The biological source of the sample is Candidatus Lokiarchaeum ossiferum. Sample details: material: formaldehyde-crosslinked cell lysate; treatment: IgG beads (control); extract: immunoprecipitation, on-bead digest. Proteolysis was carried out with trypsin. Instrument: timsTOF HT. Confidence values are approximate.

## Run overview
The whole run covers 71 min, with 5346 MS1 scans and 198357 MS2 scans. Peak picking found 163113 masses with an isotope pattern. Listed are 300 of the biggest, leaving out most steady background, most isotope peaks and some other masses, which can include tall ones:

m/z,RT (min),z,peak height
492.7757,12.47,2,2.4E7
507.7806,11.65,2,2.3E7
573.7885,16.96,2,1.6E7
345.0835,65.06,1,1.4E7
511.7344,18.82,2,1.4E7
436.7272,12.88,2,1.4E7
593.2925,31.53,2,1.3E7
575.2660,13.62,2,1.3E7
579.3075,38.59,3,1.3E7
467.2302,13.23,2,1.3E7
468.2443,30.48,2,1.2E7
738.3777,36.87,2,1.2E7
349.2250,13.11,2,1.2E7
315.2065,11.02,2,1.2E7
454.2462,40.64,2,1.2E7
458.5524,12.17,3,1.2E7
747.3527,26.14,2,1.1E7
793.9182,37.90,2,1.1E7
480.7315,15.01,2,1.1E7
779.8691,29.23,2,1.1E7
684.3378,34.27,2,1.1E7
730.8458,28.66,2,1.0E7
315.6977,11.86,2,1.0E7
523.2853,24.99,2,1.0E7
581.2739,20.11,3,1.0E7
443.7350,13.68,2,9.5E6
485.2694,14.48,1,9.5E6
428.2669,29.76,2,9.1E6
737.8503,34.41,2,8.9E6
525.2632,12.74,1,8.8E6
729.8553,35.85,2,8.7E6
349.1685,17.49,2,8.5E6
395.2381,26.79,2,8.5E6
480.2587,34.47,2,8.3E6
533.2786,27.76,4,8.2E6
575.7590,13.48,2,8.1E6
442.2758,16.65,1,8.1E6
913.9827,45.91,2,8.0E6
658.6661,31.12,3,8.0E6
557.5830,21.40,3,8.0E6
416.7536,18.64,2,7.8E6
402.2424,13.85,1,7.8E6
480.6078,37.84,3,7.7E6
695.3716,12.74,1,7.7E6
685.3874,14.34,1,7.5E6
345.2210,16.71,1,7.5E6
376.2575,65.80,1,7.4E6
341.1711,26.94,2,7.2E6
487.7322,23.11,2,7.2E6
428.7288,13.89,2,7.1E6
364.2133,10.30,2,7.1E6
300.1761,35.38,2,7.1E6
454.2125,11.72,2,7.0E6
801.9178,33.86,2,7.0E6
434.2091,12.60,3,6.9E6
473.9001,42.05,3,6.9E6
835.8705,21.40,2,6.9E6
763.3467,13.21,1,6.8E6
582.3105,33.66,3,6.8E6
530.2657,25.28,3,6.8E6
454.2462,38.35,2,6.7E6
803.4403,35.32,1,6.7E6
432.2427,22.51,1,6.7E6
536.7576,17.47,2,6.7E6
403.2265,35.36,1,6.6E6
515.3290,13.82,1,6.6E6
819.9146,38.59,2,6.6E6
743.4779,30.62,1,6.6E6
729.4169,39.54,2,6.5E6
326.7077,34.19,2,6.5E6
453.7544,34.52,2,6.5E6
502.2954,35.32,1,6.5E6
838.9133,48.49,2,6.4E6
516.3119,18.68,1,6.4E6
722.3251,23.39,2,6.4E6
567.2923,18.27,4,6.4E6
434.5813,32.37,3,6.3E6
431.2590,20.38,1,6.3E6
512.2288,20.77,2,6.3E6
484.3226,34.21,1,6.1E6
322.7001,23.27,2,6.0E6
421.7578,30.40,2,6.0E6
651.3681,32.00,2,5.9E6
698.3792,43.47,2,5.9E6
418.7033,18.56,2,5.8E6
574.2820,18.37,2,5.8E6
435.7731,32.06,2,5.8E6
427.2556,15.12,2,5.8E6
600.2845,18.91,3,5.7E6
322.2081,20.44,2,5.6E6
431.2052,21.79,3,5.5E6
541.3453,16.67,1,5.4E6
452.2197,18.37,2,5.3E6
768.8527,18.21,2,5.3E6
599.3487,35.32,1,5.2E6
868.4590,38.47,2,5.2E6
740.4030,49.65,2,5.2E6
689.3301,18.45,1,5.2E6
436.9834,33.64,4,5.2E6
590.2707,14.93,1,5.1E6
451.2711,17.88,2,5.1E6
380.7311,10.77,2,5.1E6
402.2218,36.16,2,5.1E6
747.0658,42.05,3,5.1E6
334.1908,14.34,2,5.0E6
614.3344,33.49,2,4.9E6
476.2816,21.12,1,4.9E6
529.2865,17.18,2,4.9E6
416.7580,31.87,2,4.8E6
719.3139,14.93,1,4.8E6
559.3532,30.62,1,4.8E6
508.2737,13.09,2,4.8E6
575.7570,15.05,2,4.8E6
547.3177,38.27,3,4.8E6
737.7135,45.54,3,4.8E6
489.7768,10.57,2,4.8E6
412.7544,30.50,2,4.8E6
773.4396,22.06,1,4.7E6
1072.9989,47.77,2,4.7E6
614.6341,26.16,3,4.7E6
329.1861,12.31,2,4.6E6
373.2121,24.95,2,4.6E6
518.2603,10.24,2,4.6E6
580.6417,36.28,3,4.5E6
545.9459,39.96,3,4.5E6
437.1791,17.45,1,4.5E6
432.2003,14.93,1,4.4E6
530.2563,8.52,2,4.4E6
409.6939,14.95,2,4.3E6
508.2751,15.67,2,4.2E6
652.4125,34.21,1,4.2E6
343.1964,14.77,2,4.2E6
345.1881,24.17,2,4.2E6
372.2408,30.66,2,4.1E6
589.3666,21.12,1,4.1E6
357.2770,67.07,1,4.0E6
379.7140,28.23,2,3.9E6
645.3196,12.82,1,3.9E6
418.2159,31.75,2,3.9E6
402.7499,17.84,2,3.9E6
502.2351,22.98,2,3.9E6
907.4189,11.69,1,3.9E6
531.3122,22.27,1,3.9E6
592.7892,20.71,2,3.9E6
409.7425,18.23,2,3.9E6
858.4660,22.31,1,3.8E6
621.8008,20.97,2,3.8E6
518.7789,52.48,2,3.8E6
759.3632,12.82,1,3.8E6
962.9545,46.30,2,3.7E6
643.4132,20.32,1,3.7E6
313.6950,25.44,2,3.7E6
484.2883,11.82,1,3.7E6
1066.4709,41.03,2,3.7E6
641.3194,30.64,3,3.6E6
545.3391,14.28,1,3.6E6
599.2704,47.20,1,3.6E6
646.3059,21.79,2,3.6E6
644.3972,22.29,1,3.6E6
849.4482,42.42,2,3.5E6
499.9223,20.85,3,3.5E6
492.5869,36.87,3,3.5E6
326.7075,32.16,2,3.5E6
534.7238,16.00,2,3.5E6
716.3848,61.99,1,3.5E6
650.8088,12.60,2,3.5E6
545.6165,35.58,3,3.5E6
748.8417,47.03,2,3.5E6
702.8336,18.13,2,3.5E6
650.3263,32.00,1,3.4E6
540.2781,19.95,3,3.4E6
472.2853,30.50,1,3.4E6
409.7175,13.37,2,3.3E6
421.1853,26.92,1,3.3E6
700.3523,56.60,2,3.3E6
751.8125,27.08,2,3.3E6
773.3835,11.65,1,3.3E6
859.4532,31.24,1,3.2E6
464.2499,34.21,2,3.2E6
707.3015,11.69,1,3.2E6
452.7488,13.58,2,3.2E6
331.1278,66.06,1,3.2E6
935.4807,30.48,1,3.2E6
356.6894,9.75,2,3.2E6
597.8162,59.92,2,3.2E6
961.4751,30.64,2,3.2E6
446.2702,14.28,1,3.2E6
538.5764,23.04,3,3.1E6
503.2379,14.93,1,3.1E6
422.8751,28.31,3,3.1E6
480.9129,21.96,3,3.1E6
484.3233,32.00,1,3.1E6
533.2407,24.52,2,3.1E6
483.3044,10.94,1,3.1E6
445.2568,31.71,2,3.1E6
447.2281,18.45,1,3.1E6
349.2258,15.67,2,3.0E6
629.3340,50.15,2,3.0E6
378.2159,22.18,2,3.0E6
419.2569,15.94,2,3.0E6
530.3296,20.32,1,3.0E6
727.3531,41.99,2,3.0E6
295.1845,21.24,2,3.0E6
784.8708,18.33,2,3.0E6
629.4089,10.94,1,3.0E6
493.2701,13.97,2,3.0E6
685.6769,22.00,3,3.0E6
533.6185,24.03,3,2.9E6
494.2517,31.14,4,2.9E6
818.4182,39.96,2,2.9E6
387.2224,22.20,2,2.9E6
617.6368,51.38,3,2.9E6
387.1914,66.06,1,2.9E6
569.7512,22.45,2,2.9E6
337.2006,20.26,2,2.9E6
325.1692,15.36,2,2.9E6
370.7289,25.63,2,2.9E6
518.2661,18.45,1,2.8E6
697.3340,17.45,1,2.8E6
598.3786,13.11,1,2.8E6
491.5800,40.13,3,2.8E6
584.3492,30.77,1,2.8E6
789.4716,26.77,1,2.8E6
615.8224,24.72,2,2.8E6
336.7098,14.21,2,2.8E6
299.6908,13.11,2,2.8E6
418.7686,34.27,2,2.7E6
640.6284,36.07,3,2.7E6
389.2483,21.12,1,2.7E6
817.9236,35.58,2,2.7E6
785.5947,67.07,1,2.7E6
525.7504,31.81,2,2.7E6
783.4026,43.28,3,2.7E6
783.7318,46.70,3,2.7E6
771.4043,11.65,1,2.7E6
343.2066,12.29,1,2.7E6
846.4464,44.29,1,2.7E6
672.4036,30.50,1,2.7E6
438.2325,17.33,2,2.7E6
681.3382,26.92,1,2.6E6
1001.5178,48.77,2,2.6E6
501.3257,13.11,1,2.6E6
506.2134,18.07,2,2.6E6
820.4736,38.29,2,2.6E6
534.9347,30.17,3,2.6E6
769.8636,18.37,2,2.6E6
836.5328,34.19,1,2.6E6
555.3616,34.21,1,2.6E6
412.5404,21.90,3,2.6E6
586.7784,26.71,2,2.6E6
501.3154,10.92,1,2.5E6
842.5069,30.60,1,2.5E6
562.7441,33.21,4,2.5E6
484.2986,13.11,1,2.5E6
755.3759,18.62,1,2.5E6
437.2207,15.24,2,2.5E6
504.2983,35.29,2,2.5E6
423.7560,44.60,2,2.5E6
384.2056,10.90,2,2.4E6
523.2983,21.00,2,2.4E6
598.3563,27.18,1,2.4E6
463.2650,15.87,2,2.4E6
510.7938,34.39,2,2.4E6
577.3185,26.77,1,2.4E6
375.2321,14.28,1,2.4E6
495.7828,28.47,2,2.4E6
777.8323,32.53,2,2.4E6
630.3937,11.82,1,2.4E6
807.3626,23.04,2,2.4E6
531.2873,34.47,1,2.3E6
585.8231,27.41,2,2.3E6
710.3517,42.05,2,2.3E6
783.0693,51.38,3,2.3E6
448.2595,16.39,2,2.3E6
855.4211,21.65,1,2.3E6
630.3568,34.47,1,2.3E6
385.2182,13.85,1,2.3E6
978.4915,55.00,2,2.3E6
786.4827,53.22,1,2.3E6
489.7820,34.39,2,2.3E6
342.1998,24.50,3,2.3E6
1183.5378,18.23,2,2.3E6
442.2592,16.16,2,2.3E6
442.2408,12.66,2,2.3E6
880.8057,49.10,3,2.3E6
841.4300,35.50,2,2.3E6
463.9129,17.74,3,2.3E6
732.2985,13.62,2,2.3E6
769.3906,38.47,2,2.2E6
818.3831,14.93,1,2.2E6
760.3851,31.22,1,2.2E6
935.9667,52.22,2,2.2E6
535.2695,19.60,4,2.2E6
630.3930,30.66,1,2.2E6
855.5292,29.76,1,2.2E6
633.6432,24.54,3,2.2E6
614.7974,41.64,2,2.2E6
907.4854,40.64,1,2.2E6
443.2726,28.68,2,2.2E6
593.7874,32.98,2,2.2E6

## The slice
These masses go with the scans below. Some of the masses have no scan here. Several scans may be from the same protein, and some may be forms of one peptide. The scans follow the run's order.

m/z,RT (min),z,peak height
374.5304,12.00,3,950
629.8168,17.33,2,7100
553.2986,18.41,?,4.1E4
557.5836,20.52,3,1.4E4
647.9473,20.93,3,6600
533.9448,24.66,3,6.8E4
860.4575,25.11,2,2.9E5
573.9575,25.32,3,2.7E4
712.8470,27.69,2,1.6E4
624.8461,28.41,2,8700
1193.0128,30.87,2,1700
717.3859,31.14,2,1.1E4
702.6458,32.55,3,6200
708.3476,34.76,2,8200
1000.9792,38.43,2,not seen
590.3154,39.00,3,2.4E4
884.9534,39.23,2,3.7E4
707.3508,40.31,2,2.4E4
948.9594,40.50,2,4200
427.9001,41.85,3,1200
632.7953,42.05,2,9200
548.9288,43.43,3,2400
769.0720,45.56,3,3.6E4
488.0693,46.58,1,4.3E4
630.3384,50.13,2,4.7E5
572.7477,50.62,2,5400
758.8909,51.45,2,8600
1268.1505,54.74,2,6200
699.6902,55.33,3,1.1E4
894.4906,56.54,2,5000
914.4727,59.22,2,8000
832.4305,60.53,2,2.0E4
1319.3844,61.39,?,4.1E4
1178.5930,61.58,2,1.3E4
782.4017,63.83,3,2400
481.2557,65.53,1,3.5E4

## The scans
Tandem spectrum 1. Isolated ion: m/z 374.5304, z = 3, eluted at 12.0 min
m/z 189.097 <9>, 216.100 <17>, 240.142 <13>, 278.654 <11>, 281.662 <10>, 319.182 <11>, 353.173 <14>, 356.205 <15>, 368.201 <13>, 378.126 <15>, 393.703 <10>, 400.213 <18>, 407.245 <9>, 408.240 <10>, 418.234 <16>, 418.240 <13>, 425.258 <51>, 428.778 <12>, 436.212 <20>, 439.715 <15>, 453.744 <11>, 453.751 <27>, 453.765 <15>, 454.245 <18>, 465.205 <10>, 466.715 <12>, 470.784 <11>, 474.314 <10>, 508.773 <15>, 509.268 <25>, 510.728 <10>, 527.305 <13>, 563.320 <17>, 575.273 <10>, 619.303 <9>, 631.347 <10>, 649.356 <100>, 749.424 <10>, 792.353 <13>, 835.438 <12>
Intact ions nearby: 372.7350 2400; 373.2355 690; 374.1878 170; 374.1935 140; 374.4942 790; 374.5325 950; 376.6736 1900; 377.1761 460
Peak identities:
m/z 649.36: y5
m/z 425.26: y3
m/z 453.75: y8^2+
m/z 509.27: y9-NH3^2+
m/z 216.10: b2
m/z 418.23: y7^2+
m/z 508.77: y9-H2O^2+
m/z 835.44: y7
m/z 408.24: y3-NH3
m/z 631.35: y5-H2O
m/z 281.66: y4^2+
Leading candidate: SQASVSHHLR [0.98]

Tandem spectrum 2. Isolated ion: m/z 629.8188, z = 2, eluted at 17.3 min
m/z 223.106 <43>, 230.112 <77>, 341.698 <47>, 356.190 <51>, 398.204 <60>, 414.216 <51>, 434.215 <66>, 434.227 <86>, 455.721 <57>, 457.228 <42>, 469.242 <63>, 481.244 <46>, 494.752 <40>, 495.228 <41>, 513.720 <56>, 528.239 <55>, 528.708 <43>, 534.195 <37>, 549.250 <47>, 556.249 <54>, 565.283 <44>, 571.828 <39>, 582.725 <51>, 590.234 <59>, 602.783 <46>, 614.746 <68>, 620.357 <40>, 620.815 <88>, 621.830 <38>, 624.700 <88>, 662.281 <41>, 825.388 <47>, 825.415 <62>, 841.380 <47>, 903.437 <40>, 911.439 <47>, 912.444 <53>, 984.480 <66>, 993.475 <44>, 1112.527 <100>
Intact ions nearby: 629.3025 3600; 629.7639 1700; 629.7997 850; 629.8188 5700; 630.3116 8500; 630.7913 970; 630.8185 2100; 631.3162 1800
Peak identities:
m/z 1112.53: b10
m/z 620.82: prec-H2O^2+
m/z 434.23: y4
m/z 825.42: b7
m/z 912.44: b8
m/z 549.25: y5
Leading candidate: IPRDEVDSAEK [0.90]

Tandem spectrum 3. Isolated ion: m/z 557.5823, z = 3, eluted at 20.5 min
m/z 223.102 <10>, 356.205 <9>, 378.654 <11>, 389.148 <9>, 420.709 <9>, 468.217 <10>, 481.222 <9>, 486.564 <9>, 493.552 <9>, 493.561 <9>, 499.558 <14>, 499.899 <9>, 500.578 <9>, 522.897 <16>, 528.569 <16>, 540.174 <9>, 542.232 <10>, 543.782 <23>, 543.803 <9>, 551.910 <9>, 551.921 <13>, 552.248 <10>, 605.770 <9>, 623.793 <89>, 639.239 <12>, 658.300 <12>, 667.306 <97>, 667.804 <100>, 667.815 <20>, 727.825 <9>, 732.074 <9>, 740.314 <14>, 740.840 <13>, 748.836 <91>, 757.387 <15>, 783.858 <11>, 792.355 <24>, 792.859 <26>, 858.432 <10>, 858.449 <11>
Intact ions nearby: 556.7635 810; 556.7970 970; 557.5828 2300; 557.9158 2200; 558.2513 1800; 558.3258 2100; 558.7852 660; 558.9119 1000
Peak identities: none made
Leading candidate: unassigned

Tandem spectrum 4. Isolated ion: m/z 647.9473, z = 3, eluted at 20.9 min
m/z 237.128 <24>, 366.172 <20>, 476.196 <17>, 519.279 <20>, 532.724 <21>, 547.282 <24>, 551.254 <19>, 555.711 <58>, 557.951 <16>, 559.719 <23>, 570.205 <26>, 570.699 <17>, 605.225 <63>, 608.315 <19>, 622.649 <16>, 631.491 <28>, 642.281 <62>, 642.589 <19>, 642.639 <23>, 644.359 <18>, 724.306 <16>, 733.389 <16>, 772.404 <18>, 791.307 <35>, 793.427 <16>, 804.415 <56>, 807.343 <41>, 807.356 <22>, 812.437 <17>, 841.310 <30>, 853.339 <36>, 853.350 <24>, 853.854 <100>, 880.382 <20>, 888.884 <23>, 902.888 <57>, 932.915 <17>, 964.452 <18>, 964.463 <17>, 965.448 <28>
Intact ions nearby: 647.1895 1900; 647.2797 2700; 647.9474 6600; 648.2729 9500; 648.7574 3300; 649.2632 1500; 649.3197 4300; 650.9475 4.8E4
Peak identities:
m/z 605.23: b10^2+
m/z 642.28: prec-NH3^3+
m/z 902.89: y16^2+
m/z 804.42: y8
m/z 791.31: b14^2+
m/z 841.31: b7
m/z 853.35: y15^2+
m/z 547.28: y5
m/z 366.17: b3
m/z 551.25: y10^2+
m/z 964.45: y9
m/z 724.31: y13^2+
m/z 733.39: y7
Leading candidate: HVEEAC(cam)DHC(cam)ASVADSVR [0.99]

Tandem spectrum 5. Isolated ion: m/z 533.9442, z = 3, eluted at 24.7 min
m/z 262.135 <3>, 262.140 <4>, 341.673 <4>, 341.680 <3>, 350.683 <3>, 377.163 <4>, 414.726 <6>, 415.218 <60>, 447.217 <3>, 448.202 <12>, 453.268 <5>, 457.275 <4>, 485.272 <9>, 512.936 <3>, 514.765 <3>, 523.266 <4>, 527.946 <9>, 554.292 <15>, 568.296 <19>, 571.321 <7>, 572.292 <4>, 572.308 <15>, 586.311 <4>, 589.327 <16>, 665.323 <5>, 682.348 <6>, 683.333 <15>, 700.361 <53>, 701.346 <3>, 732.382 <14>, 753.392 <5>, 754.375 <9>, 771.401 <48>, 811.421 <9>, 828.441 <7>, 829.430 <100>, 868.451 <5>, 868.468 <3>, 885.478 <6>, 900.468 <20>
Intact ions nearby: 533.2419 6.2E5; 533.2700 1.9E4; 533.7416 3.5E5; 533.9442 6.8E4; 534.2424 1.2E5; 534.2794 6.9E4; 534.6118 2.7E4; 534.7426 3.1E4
Peak identities:
m/z 829.43: b8
m/z 415.22: b8^2+
m/z 700.36: y6
m/z 771.40: y7
m/z 900.47: b9
m/z 683.33: y6-NH3
m/z 527.95: prec-H2O^3+
m/z 811.42: b8-H2O
m/z 754.38: y7-NH3
m/z 485.27: y9^2+
m/z 682.35: y6-H2O
m/z 753.39: y7-H2O
m/z 341.68: y6-H2O^2+
m/z 350.68: y6^2+
Leading candidate: KAGC(cam)DVVVAGSYVFK [0.60] or something else [0.40]

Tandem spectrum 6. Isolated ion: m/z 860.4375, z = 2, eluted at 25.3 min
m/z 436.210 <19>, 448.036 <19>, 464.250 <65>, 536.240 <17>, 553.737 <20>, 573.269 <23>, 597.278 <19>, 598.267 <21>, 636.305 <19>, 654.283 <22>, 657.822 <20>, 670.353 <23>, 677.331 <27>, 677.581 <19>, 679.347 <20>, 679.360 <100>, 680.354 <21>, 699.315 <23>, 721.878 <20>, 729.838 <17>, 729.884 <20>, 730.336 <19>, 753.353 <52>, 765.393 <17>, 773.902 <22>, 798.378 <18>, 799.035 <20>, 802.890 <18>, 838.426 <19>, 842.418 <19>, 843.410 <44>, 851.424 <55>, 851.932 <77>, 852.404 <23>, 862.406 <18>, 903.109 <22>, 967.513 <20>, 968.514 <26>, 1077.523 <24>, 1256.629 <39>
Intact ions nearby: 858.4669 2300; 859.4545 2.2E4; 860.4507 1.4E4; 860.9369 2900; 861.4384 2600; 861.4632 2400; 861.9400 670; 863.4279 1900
Peak identities:
m/z 679.36: y13^2+
m/z 851.93: prec-NH3^2+
m/z 464.25: y4
m/z 851.42: prec-H2O^2+
m/z 753.35: b8
m/z 1256.63: b13
m/z 677.33: b14^2+
m/z 670.35: y13-H2O^2+
m/z 654.28: b7
m/z 967.51: y9
m/z 729.88: y14^2+
Leading candidate: SSSTPHGVVTTTTPYGK [0.90]

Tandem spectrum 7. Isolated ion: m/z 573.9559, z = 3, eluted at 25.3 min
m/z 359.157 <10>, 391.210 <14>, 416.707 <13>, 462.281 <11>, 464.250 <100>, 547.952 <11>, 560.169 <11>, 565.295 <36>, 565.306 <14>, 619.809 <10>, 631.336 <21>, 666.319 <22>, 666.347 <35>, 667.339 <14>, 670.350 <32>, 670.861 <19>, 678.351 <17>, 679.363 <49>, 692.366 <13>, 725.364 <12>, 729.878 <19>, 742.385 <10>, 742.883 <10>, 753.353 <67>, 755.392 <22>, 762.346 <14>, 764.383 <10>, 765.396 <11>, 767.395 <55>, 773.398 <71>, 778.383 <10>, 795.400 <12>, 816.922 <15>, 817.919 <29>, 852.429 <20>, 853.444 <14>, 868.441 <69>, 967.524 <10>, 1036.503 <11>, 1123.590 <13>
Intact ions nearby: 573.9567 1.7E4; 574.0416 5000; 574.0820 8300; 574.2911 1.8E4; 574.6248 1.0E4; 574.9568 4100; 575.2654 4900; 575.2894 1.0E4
The same neutral mass as scan 6, in a different charge state and at about the same time. The peaks in common include scan 6's b8, y4, y9, y13^2+ and y14^2+.
Peak identities:
m/z 464.25: y4
m/z 773.40: y15^2+
m/z 868.44: y8
m/z 753.35: b8
m/z 767.40: y7
m/z 679.36: y13^2+
m/z 565.30: y5
m/z 666.35: y6
m/z 670.35: y13-H2O^2+
m/z 852.43: b9
m/z 729.88: y14^2+
m/z 816.92: y16^2+
m/z 391.21: int PHGV
m/z 1123.59: y11
m/z 1036.50: b11-H2O
m/z 967.52: y9
m/z 619.81: b13-H2O^2+
m/z 778.38: b16-H2O^2+
m/z 764.38: y15-H2O^2+
Leading candidate: SSSTPHGVVTTTTPYGK [0.99]

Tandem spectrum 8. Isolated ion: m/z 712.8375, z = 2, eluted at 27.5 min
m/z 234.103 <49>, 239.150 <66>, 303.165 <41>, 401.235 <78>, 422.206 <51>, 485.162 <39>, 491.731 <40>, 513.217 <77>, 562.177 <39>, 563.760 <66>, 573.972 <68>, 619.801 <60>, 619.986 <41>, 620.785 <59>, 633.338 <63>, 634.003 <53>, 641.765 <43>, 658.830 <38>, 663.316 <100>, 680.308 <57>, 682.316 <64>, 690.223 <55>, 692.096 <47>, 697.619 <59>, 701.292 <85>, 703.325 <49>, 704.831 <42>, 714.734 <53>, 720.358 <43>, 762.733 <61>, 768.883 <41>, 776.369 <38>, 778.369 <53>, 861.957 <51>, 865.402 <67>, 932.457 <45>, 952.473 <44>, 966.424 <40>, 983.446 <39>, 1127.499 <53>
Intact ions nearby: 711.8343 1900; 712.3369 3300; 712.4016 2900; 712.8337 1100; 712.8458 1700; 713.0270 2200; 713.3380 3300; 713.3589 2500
Peak identities:
m/z 663.32: y7
m/z 703.33: y8-NH3
m/z 932.46: b10
m/z 720.36: y8
Leading candidate: TSCRLSGGLGAGSCR [0.60] or something else [0.40]

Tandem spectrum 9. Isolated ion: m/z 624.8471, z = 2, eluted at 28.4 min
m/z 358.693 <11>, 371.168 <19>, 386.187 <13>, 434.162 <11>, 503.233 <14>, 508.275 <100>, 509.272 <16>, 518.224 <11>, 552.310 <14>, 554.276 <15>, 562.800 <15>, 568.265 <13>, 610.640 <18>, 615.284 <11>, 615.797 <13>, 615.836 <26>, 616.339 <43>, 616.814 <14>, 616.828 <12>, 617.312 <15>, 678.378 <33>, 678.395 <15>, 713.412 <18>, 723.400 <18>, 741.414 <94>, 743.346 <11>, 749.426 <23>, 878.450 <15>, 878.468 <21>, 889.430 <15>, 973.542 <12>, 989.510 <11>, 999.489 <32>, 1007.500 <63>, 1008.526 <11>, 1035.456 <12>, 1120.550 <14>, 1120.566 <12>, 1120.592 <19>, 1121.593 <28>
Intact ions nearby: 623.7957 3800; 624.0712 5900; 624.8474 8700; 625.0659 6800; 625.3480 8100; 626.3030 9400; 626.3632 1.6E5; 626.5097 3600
Peak identities:
m/z 508.28: y4
m/z 741.41: b7
m/z 1007.50: y9
m/z 616.34: prec-NH3^2+
m/z 678.38: y6
m/z 615.84: prec-H2O^2+
m/z 749.43: y7
m/z 878.47: y8
m/z 1120.59: y10
m/z 723.40: b7-H2O
m/z 554.28: b5-NH3
m/z 989.51: y9-H2O
Leading candidate: KLEEAGIPYTK [0.99]

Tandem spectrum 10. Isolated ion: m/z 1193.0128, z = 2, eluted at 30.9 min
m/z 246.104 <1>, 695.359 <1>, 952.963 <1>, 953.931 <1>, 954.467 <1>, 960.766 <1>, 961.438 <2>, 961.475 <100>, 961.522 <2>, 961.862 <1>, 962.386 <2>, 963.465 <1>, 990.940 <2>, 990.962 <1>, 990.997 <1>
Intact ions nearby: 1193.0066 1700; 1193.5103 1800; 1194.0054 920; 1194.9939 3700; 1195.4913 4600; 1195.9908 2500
Peak identities: none made
Leading candidate: none found

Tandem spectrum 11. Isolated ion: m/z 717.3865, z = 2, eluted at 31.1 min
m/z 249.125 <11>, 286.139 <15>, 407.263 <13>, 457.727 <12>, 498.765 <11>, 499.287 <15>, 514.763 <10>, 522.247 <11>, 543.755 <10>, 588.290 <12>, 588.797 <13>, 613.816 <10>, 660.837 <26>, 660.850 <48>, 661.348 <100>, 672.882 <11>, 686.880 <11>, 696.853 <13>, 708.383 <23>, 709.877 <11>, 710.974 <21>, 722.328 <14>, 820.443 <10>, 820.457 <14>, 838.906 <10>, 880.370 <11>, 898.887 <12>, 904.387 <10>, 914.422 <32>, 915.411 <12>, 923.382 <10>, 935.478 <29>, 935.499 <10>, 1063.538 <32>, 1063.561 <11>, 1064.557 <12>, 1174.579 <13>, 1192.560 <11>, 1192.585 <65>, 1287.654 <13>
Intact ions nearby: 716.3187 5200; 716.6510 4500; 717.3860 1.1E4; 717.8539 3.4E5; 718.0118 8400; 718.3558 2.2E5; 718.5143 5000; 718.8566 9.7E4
Peak identities:
m/z 1192.59: y10
m/z 660.85: y11^2+
m/z 914.42: b8
m/z 1063.54: y9
m/z 935.48: y8
m/z 708.38: prec-H2O^2+
m/z 499.29: b4
m/z 820.46: y7
m/z 588.80: y10-NH3^2+ isotope
m/z 1287.65: b11
m/z 407.26: y3
m/z 1174.58: b10
m/z 588.29: y10-NH3^2+
Leading candidate: IKEQDGNEIFIK [0.99]

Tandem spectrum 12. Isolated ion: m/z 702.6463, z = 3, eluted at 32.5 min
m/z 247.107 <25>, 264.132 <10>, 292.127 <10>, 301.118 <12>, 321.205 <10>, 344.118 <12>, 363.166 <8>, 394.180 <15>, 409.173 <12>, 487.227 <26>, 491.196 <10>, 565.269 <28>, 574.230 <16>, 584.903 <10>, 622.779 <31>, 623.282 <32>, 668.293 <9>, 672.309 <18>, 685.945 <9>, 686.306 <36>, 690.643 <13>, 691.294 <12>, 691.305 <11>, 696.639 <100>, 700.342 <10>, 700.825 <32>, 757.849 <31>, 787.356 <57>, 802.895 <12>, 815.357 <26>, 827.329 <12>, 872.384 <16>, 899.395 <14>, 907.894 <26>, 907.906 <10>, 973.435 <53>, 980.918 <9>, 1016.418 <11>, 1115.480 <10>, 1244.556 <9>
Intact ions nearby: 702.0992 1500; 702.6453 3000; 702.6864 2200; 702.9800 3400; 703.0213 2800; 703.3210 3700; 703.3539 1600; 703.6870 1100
Peak identities:
m/z 696.64: prec-H2O^3+
m/z 787.36: y7
m/z 973.44: y8
m/z 686.31: y6
m/z 623.28: y11^2+ isotope
m/z 700.83: y13^2+
m/z 622.78: y11^2+
m/z 757.85: y14^2+
m/z 565.27: y10^2+
m/z 815.36: y15^2+
m/z 487.23: y8^2+
m/z 672.31: y12^2+
m/z 872.38: y16^2+
m/z 574.23: b5-H2O
m/z 394.18: y7^2+
m/z 899.40: y17-NH3^2+
m/z 344.12: int NDN
m/z 1016.42: b10-H2O
m/z 1115.48: b11-H2O
m/z 264.13: a2
m/z 292.13: b2
m/z 907.91: y17^2+
m/z 668.29: y6-H2O
m/z 980.92: y18-NH3^2+
m/z 1244.56: y11
m/z 363.17: b3
Leading candidate: QYANDNGVDGVWTHDDATK [0.75] or something else [0.25]

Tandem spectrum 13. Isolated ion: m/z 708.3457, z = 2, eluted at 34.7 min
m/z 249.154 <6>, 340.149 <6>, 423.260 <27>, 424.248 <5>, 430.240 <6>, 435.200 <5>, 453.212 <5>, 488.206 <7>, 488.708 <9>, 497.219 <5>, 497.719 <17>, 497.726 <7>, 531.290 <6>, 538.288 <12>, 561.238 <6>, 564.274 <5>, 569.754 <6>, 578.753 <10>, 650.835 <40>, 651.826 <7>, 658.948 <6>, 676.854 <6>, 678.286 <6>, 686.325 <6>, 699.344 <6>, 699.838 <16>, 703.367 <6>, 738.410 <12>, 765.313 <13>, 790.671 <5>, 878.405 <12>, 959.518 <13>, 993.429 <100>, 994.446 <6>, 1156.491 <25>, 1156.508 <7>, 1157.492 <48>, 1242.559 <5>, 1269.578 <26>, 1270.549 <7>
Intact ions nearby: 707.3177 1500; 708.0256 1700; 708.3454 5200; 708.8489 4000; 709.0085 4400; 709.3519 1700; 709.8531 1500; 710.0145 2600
Peak identities:
m/z 993.43: b8
m/z 650.84: y10^2+
m/z 423.26: y3
m/z 1269.58: b10
m/z 1156.49: b9
m/z 699.84: prec-NH3^2+
m/z 765.31: b6
m/z 878.41: b7
m/z 538.29: y4
m/z 738.41: y6
m/z 578.75: b9^2+
m/z 488.71: b8-NH3^2+
m/z 488.21: b8-H2O^2+
m/z 678.29: b5
m/z 699.34: prec-H2O^2+
m/z 569.75: b9-H2O^2+
m/z 435.20: b3
m/z 564.27: y9-NH3^2+
m/z 497.22: b8^2+
Leading candidate: DRYNESLDYLK [0.98]

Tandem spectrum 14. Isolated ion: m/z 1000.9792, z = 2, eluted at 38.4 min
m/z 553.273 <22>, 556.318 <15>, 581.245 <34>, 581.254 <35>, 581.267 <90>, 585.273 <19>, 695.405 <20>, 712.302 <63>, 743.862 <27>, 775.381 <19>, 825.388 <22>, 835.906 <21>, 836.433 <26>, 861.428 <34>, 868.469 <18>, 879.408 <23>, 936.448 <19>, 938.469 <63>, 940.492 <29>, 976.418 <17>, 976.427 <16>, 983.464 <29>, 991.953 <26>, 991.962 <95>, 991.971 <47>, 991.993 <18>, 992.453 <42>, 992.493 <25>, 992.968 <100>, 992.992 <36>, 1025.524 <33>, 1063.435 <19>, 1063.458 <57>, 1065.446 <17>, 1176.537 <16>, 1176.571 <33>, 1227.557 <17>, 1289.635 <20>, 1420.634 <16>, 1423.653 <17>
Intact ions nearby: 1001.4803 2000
Peak identities:
m/z 991.96: prec-H2O^2+
m/z 581.27: b5
m/z 938.47: b8
m/z 712.30: b6
m/z 1063.46: y9
m/z 992.45: prec-NH3^2+
m/z 879.41: y15^2+
m/z 825.39: b7
m/z 553.27: a5
m/z 835.91: y14^2+
m/z 1289.64: y11
m/z 936.45: y16^2+
m/z 1227.56: b11
m/z 1176.54: y10
m/z 976.43: y8
Leading candidate: ENSHIMLISDSNENELR [0.99]

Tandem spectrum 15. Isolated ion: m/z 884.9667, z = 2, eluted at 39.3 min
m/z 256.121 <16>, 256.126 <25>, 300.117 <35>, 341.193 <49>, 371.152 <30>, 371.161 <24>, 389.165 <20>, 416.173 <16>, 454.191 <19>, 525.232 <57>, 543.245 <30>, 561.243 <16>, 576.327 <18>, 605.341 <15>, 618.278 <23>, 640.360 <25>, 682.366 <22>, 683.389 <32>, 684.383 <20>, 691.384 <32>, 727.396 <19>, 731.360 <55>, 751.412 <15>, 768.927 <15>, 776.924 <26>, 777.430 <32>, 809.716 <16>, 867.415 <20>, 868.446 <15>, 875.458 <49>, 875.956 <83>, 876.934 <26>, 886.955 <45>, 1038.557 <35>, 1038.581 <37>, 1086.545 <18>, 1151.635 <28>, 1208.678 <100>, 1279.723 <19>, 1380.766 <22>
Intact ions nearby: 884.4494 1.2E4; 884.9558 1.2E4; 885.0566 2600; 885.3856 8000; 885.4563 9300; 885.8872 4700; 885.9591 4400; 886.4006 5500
Peak identities:
m/z 1208.68: y11
m/z 875.96: prec-H2O^2+
m/z 731.36: b8
m/z 341.19: y3
m/z 1038.58: y9
m/z 300.12: b3-H2O
m/z 683.39: y6
m/z 777.43: y15^2+ isotope
m/z 543.25: b6-H2O
m/z 371.15: b4-H2O
m/z 1151.64: y10
m/z 776.92: y15^2+
m/z 640.36: y12^2+
m/z 618.28: b7
m/z 682.37: y13-NH3^2+
m/z 1380.77: y13
m/z 389.17: b4
m/z 1279.72: y12
m/z 1086.55: b11
m/z 576.33: y10^2+
m/z 561.24: b6
Leading candidate: DTTATAGLQNLTQLHGK [0.99]

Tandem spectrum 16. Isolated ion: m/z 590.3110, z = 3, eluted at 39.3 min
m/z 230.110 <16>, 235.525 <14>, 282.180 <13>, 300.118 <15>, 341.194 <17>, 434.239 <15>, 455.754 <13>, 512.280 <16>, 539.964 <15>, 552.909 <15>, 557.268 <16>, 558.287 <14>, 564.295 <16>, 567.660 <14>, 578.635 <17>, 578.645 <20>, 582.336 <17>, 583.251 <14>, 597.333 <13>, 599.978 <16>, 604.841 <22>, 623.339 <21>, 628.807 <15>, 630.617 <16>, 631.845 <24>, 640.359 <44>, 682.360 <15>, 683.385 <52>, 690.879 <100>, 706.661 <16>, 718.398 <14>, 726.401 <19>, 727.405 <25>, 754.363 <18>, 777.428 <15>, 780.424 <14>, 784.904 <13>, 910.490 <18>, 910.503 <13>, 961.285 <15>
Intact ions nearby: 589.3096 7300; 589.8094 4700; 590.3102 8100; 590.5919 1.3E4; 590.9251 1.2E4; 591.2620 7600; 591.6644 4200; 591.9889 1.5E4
Same neutral mass as scan 15, at another charge and at about the same time. The peaks in common include that scan's y3, y6 and y12^2+.
Peak identities:
m/z 690.88: y13^2+
m/z 683.39: y6
m/z 640.36: y12^2+
m/z 631.85: y12-NH3^2+
m/z 604.84: y11^2+
m/z 726.40: y14^2+
m/z 341.19: y3
m/z 582.34: y5
m/z 300.12: b3-H2O
m/z 910.50: y8
m/z 455.75: y8^2+
Leading candidate: DTTATAGLQNLTQLHGK [0.99]

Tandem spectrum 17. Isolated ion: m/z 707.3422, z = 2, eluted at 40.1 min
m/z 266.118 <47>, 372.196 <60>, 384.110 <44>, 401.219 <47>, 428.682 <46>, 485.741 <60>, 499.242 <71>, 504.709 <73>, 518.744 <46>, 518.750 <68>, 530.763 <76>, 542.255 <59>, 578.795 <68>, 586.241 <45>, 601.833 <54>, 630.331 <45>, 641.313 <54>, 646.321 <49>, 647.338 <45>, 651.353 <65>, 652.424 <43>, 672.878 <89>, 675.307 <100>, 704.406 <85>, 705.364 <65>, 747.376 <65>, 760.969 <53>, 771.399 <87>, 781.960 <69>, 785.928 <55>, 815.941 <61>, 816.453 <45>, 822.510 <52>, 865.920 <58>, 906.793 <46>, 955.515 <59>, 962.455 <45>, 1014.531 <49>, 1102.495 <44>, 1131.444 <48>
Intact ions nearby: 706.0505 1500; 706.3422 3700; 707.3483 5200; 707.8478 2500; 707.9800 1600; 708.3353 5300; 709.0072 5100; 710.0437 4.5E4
Peak identities: none made
Leading candidate: no peptide assigned

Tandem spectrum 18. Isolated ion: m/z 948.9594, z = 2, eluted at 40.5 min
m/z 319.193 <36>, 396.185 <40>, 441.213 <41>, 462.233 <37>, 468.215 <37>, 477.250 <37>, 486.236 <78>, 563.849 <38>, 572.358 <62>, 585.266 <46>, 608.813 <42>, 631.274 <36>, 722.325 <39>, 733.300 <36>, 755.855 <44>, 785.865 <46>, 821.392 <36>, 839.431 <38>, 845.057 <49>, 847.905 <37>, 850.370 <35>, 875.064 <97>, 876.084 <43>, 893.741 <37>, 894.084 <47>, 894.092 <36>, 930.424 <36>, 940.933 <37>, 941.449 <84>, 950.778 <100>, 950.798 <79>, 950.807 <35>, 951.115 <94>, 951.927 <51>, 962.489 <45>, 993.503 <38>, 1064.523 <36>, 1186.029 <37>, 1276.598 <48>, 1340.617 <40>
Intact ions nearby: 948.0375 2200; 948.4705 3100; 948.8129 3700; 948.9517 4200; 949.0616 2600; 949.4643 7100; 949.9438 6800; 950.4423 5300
Peak identities:
m/z 396.19: b4-H2O
m/z 993.50: y9
m/z 468.22: b5-NH3
m/z 477.25: y4
m/z 631.27: b6-NH3
m/z 1064.52: y10
Leading candidate: EIGNAYGQATNMGLAMQK [0.60] or something else [0.40]

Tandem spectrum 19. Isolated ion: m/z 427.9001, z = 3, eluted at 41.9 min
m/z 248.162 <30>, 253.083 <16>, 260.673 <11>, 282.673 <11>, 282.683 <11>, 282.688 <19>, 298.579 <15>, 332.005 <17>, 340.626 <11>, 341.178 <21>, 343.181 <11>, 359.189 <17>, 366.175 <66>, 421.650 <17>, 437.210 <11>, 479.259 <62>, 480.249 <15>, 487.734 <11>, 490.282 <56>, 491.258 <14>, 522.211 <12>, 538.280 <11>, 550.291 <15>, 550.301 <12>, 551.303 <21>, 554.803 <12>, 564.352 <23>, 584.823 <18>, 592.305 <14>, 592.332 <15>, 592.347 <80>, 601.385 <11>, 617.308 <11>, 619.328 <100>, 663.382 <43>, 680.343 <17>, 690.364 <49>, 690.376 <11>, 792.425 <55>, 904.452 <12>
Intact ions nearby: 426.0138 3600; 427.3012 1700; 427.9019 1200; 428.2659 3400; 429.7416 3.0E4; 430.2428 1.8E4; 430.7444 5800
Peak identities:
m/z 619.33: y5
m/z 592.35: b5
m/z 366.18: b3
m/z 479.26: b4
m/z 490.28: y4
m/z 792.43: b7
m/z 690.36: y6
m/z 663.38: b6
m/z 248.16: y2
m/z 564.35: a5
m/z 584.82: y10^2+
m/z 359.19: y3-H2O
Leading candidate: LDHLLAELETK [0.90]

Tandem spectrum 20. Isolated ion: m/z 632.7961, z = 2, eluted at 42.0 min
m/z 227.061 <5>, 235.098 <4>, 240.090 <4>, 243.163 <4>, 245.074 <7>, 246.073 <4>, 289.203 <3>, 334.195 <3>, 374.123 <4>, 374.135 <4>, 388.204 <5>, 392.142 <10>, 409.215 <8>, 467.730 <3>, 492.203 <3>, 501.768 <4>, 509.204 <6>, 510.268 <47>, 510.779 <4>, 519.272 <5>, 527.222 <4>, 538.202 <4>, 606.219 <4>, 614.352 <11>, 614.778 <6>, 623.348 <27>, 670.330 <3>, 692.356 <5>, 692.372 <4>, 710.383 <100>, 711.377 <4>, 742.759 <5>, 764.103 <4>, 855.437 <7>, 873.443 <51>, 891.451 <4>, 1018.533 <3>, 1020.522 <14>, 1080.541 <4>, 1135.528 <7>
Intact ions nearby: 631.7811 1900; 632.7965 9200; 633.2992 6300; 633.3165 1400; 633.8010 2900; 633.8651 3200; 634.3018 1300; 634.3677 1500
Peak identities:
m/z 710.38: y6
m/z 873.44: y7
m/z 510.27: y4
m/z 623.35: y5
m/z 1020.52: y8
m/z 392.14: b3
m/z 409.22: y3
m/z 245.07: b2
m/z 855.44: y7-H2O
m/z 1135.53: y9
m/z 227.06: b2-H2O
m/z 692.37: y6-H2O
m/z 374.14: b3-H2O
Leading candidate: EDFYSLTYAR [0.99]

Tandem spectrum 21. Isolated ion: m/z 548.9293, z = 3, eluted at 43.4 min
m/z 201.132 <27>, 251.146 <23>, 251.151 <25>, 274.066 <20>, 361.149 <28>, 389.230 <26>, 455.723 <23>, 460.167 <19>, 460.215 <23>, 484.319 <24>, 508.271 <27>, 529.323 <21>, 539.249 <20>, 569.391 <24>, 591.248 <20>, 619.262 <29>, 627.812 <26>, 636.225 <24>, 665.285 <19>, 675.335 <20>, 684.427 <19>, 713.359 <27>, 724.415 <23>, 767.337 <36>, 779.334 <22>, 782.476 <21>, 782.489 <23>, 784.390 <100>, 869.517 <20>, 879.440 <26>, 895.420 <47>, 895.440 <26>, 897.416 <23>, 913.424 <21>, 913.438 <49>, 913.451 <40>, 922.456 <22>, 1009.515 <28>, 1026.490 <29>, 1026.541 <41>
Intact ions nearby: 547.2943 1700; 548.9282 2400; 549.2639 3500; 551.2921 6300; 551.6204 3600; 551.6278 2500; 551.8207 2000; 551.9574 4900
Peak identities:
m/z 784.39: y7
m/z 913.44: y8
m/z 895.42: y8-H2O
m/z 1026.54: y9
m/z 619.26: b5
m/z 713.36: y6
m/z 627.81: y11^2+
m/z 274.07: b2-H2O
Leading candidate: C(cam)MVDLLEADNSHLK [0.90]

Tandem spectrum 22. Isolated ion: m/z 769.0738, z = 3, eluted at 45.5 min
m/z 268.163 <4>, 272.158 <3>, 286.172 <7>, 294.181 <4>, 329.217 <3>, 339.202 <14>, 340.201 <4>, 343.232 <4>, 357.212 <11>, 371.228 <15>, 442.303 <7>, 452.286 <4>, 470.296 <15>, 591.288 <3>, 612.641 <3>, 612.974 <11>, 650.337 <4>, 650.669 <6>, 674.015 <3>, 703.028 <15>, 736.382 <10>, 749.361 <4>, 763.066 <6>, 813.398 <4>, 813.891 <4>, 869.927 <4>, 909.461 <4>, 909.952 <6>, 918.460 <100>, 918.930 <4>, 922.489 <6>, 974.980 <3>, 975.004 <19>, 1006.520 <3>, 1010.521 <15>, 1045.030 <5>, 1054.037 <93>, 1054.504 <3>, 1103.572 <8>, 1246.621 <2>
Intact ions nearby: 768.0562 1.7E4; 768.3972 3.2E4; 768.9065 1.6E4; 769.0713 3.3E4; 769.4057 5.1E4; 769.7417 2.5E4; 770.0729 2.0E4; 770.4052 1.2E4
Peak identities: none made
Leading candidate: unidentified

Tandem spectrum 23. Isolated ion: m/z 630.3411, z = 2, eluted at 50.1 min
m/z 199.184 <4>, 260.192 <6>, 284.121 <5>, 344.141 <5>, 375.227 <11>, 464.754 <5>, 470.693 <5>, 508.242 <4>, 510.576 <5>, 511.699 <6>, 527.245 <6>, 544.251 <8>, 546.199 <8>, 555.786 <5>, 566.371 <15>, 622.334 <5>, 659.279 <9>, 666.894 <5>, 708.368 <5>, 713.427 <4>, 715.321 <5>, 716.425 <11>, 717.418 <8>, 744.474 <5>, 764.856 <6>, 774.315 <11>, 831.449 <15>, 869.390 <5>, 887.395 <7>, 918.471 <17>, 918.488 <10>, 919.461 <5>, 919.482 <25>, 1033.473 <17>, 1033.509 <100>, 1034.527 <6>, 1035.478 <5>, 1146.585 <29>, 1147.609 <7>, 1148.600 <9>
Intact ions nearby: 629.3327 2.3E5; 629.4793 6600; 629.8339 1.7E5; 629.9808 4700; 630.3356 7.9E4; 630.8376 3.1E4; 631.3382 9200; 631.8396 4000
Peak identities:
m/z 1033.51: y9
m/z 1146.59: y10
m/z 918.47: y8
m/z 831.45: y7
m/z 716.43: y6
m/z 375.23: y3
m/z 659.28: b6
m/z 544.25: b5
m/z 260.19: y2
m/z 508.24: y9-H2O^2+
m/z 199.18: a2
Leading candidate: ILDSDDLLDIK [0.99]

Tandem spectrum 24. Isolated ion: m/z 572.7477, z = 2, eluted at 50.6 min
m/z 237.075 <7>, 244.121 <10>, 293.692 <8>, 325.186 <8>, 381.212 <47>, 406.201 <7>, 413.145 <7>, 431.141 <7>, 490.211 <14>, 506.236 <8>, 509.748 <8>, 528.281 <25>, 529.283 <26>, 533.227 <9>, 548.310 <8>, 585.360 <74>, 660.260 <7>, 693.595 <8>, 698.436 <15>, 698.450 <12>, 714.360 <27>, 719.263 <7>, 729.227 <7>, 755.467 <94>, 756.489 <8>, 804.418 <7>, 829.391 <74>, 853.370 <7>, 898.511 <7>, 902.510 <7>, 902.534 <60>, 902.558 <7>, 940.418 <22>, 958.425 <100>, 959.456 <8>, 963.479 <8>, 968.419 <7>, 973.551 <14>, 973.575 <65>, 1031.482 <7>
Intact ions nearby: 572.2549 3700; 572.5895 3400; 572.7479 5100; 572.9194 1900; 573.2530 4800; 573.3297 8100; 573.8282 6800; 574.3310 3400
Peak identities:
m/z 958.43: y7
m/z 829.39: y6
m/z 381.21: y3
m/z 714.36: y5
m/z 528.28: y4
m/z 940.42: y7-H2O
m/z 506.24: y8-H2O^2+
m/z 431.14: b4
Leading candidate: DAEDWFFSK [0.99]

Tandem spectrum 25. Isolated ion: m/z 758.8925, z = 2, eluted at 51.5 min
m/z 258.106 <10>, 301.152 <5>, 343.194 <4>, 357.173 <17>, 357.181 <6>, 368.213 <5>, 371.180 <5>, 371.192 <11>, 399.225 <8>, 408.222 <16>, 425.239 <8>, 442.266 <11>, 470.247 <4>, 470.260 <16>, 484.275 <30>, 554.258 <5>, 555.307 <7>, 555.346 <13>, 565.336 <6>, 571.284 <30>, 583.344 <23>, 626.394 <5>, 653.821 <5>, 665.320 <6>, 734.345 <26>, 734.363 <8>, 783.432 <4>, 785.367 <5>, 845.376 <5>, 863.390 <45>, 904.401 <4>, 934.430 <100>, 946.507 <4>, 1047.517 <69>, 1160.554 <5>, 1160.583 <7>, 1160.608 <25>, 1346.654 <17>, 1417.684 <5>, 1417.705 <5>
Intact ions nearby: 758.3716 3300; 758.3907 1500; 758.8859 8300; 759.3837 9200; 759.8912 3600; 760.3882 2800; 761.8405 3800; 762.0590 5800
Peak identities:
m/z 934.43: y7
m/z 1047.52: y8
m/z 863.39: y6
m/z 571.28: y4
m/z 734.35: y5
m/z 1160.61: y9
m/z 583.34: b6
m/z 1346.65: y11
m/z 470.26: b5
m/z 408.22: y3
m/z 555.35: a6
m/z 371.19: int AGEL
m/z 442.27: a5
m/z 258.11: int AGE
m/z 357.18: b4
m/z 565.34: b6-H2O
m/z 665.32: y11-NH3^2+
m/z 554.26: y4-NH3
m/z 1417.71: y12
m/z 845.38: y6-H2O
m/z 783.43: b8
m/z 946.51: b9
Leading candidate: VAGELLAEYYFNK [0.99]

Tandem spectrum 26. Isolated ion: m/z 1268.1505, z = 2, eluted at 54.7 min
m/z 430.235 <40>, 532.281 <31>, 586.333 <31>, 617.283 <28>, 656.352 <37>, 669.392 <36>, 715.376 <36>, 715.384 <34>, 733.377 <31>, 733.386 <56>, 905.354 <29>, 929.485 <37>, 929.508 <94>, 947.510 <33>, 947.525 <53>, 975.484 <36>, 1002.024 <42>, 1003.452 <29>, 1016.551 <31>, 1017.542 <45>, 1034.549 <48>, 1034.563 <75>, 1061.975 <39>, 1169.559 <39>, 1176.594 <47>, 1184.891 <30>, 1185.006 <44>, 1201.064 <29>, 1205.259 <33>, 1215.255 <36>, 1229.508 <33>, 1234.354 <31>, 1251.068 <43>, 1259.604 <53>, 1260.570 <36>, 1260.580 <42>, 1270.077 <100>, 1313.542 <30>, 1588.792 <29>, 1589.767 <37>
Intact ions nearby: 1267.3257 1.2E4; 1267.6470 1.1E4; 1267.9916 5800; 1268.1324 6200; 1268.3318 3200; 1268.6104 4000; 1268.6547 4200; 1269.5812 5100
Peak identities:
m/z 929.51: b9-H2O
m/z 733.39: b7
m/z 947.53: b9
m/z 1034.55: b10
m/z 1017.54: b10-NH3
m/z 1002.02: y19^2+
m/z 715.38: b7-H2O
m/z 1016.55: b10-H2O
m/z 586.33: y5
m/z 1588.79: y15
m/z 617.28: b6-NH3
Leading candidate: ALGQYTVTISPASC(cam)SNVVTGVWPK [0.60] or something else [0.40]

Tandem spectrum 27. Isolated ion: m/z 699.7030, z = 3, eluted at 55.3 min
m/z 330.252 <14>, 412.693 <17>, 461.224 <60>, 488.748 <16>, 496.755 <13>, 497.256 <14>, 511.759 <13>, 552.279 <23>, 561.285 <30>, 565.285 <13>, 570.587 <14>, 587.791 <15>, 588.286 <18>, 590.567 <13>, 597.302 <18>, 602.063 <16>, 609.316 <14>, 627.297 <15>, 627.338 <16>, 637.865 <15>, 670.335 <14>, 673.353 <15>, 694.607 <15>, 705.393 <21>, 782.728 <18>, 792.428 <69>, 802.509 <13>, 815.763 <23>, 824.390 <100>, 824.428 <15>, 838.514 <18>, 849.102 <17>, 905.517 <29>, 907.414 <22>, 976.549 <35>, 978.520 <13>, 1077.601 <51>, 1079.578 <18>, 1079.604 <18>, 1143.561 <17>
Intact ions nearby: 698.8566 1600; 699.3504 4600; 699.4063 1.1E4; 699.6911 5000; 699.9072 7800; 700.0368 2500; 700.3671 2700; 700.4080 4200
Peak identities:
m/z 824.39: b8
m/z 792.43: y8
m/z 461.22: b9^2+
m/z 1077.60: y11
m/z 976.55: y10
m/z 561.29: b11^2+
m/z 905.52: y9
m/z 552.28: b11-H2O^2+
m/z 705.39: y7
m/z 588.29: b12-NH3^2+
m/z 412.69: b8^2+
m/z 587.79: b12-H2O^2+
Leading candidate: ISHGISDNPVTAISMVALGSK [0.90]

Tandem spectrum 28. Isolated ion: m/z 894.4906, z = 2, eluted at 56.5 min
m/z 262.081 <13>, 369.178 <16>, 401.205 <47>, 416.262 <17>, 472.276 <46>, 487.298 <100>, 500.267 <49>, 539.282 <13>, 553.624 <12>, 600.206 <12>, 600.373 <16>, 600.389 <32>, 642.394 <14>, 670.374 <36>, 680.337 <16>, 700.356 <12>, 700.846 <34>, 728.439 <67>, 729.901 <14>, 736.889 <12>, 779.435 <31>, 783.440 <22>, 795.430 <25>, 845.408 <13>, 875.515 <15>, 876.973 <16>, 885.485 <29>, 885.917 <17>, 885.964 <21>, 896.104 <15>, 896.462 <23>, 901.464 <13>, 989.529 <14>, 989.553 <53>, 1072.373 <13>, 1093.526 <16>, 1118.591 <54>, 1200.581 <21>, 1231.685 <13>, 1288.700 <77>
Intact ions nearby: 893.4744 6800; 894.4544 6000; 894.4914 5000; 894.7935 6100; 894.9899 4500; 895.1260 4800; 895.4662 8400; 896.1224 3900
Peak identities:
m/z 487.30: y4
m/z 1288.70: y11
m/z 728.44: y6
m/z 1118.59: y9
m/z 989.55: y8
m/z 500.27: b5
m/z 401.21: int TEGL
m/z 472.28: a5
m/z 670.37: b7
m/z 600.39: y5
m/z 885.49: prec-H2O^2+
m/z 885.96: prec-NH3^2+
m/z 416.26: y3
m/z 369.18: b4-H2O
m/z 875.52: y7
m/z 729.90: y13^2+
m/z 539.28: b6-H2O
m/z 1231.69: y10
Leading candidate: VTEGLGLENFQIALQR [0.99]

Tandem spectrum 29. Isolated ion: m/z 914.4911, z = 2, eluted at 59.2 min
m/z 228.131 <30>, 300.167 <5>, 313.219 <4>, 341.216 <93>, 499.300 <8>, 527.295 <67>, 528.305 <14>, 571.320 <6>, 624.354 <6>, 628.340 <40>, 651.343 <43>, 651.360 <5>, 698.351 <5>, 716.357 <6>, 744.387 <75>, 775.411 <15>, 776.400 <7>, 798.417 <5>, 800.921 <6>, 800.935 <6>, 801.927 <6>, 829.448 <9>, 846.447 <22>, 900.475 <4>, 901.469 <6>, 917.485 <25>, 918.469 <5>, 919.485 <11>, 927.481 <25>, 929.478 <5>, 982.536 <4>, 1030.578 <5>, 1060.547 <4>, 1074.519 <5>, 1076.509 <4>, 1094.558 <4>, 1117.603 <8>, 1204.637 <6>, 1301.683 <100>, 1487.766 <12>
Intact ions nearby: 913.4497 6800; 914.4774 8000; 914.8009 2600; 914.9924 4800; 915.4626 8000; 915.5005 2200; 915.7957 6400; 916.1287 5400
Peak identities:
m/z 1301.68: y13
m/z 341.22: b3
m/z 744.39: y14^2+
m/z 527.30: b4
m/z 651.34: y13^2+
m/z 628.34: y6
m/z 228.13: b2
m/z 917.49: y9
m/z 846.45: y8
m/z 775.41: y7
m/z 1487.77: y14
m/z 1117.60: y11
m/z 499.30: a4
m/z 571.32: y5
m/z 624.35: b5
m/z 1204.64: y12
m/z 800.92: y15^2+
m/z 1030.58: y10
m/z 798.42: b7
m/z 313.22: a3
m/z 982.54: b9
Leading candidate: NIIWPSSIAAFGPTTPR [0.99]

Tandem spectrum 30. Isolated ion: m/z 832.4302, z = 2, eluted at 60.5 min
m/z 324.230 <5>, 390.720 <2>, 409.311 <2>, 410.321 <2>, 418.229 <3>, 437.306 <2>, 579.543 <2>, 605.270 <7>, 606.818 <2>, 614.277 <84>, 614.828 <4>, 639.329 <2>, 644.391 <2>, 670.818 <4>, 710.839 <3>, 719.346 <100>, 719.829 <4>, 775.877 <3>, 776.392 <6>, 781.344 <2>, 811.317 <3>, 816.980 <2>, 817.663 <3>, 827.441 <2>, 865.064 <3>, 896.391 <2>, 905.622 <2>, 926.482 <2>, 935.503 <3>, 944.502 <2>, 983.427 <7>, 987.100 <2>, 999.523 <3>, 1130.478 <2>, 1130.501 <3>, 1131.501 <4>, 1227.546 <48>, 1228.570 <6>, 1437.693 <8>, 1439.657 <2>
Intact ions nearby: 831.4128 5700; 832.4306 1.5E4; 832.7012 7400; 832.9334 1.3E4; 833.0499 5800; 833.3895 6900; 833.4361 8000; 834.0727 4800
Peak identities:
m/z 719.35: y12^2+
m/z 614.28: y10^2+
m/z 1227.55: y10
m/z 1437.69: y12
m/z 983.43: y8
m/z 605.27: y10-H2O^2+
m/z 324.23: b3
m/z 670.82: y11^2+
m/z 1131.50: y9 isotope
m/z 775.88: y13^2+
m/z 710.84: y12-NH3^2+
m/z 1130.50: y9
m/z 896.39: y7
m/z 437.31: b4
Leading candidate: IIPLPFSDEQAFMR [0.99]

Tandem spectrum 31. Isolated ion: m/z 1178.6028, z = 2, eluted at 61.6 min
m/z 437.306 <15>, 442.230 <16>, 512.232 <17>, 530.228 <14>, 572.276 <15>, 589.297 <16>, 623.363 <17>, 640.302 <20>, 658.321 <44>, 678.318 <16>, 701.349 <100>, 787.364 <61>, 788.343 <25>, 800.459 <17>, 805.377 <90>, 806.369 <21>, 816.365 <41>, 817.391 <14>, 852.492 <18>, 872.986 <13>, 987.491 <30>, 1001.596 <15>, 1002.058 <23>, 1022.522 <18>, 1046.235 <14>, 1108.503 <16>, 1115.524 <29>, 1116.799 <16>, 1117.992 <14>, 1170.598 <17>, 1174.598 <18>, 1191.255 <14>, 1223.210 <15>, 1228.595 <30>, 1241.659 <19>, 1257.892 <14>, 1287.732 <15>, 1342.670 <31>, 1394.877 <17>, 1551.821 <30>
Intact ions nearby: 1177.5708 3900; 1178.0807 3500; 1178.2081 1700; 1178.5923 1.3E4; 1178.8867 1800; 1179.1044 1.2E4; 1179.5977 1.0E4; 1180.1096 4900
Peak identities:
m/z 701.35: y6
m/z 805.38: b7
m/z 787.36: b7-H2O
m/z 658.32: b6-H2O
m/z 816.37: y7
m/z 1228.60: y11
m/z 1551.82: y14
m/z 1115.52: y10
m/z 788.34: b7-NH3
m/z 1241.66: b11
m/z 442.23: b4
m/z 589.30: b5
m/z 572.28: b5-NH3
Leading candidate: ELAQFSEPIIIEGLDPEDVNK [0.90]

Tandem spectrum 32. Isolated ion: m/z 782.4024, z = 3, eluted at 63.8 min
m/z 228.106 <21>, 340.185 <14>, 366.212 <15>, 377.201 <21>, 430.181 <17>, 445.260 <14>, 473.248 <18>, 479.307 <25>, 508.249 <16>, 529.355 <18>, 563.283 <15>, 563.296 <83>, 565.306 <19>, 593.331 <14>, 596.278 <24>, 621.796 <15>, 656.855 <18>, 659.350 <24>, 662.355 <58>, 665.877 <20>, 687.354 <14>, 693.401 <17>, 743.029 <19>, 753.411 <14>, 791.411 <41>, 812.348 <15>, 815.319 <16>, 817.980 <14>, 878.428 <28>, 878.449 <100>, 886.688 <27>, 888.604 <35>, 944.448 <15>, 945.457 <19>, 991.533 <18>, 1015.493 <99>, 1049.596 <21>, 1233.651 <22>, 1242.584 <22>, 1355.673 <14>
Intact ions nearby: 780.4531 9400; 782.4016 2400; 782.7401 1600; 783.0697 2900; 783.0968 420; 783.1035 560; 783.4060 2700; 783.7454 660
Peak identities:
m/z 878.45: y8
m/z 1015.49: b11
m/z 563.30: y5
m/z 662.36: y6
m/z 791.41: y7
m/z 1233.65: y11
m/z 377.20: y3
m/z 991.53: y9
m/z 656.86: y12-H2O^2+
m/z 944.45: b10
m/z 687.35: b7
m/z 340.19: int PEL
Leading candidate: IVGASC(cam)VGEAAPELISEVSVAMR [0.90]

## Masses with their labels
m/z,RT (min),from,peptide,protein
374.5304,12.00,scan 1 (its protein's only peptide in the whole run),SQASVSHHLR,Regulator of RpoS (A0ABY6HYR7) (rests on one peptide)
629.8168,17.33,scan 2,IPRDEVDSAEK,Dihydrolipoyl dehydrogenase (A0ABY6HN38)
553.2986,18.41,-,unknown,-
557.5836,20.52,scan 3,unknown,-
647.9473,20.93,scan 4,HVEEAC(cam)DHC(cam)ASVADSVR,DUF47 family protein (A0ABY6HWE0)
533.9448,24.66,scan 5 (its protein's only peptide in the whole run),KAGC(cam)DVVVAGSYVFK (uncertain),"rpe, if the peptide is right (rests on one peptide)"
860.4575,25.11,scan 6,SSSTPHGVVTTTTPYGK,Pyruvate synthase subunit PorB (A0ABY6HTD5)
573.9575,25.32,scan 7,SSSTPHGVVTTTTPYGK,Pyruvate synthase subunit PorB (A0ABY6HTD5)
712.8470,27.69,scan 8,TSCRLSGGLGAGSCR (uncertain),"KRT17 of Homo sapiens (or a close relative), a contaminant, if the peptide is right"
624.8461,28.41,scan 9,KLEEAGIPYTK,Bifunctional purine biosynthesis protein PurH (A0ABY6HNS5)
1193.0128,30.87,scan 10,unknown,-
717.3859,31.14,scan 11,IKEQDGNEIFIK,Dihydrolipoyl dehydrogenase (A0ABY6HN38)
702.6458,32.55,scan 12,QYANDNGVDGVWTHDDATK (uncertain),-
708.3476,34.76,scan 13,DRYNESLDYLK,Uncharacterized protein (A0ABY6HW21)
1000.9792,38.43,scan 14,ENSHIMLISDSNENELR,AbrB/MazE/SpoVT family DNA-binding domain-containing protein (A0ABY6HX04)
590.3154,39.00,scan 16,DTTATAGLQNLTQLHGK,Bifunctional purine biosynthesis protein PurH (A0ABY6HNS5)
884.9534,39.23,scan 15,DTTATAGLQNLTQLHGK,Bifunctional purine biosynthesis protein PurH (A0ABY6HNS5)
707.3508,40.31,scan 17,unknown,-
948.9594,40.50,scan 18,EIGNAYGQATNMGLAMQK (uncertain),"VWFA domain-containing protein (A0ABY6HX00), if the peptide is right"
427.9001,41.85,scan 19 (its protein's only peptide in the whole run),LDHLLAELETK,Xaa-Pro dipeptidase (A0ABY6HX30) (rests on one peptide)
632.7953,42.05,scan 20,EDFYSLTYAR,Uncharacterized protein (A0ABY6HW21)
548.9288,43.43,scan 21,C(cam)MVDLLEADNSHLK,GDP-L-fucose synthase (A0ABY6HKD3)
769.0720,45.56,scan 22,unknown,-
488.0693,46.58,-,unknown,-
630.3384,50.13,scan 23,ILDSDDLLDIK,Dihydrolipoyl dehydrogenase (A0ABY6HN38)
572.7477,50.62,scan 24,DAEDWFFSK,"KRT17 of Homo sapiens (or a close relative), a contaminant"
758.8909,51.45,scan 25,VAGELLAEYYFNK,GDP-L-fucose synthase (A0ABY6HKD3)
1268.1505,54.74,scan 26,ALGQYTVTISPASC(cam)SNVVTGVWPK (uncertain),"Pyruvate synthase subunit PorB (A0ABY6HTD5), if the peptide is right"
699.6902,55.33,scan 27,ISHGISDNPVTAISMVALGSK,coaBC
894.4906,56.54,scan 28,VTEGLGLENFQIALQR,Dihydrolipoyl dehydrogenase (A0ABY6HN38)
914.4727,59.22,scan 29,NIIWPSSIAAFGPTTPR,GDP-L-fucose synthase (A0ABY6HKD3)
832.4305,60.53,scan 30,IIPLPFSDEQAFMR,AbrB/MazE/SpoVT family DNA-binding domain-containing protein (A0ABY6HX04)
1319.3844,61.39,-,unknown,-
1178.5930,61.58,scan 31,ELAQFSEPIIIEGLDPEDVNK,Uncharacterized protein (A0ABY6HW21)
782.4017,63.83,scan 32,IVGASC(cam)VGEAAPELISEVSVAMR,Dihydrolipoyl dehydrogenase (A0ABY6HN38)
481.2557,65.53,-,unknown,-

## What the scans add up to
- Scans 2, 11, 23, 28 and 32: 5 peptides of Dihydrolipoyl dehydrogenase (NEF87_001197, A0ABY6HN38). These scans cover residues 135-146, 171-181, 271-281, 298-313 and 438-460 of its 501 residues.
- Scans 9, 15 and 16: 2 peptides of Bifunctional purine biosynthesis protein PurH (NEF87_001437, A0ABY6HNS5). These scans cover residues 41-51 and 243-259 of its 545 residues.
- Scans 13, 20 and 31: 3 peptides of Uncharacterized protein (NEF87_003044, A0ABY6HW21). These scans cover residues 58-78, 187-197 and 342-351 of its 400 residues.
- Scans 14 and 30: 2 peptides of AbrB/MazE/SpoVT family DNA-binding domain-containing protein (NEF87_003652, A0ABY6HX04). These scans cover residues 29-59 of its 139 residues.
- Scans 21, 25 and 29: 3 peptides of GDP-L-fucose synthase (NEF87_000166, A0ABY6HKD3). These scans cover residues 112-128, 148-160 and 222-235 of its 316 residues.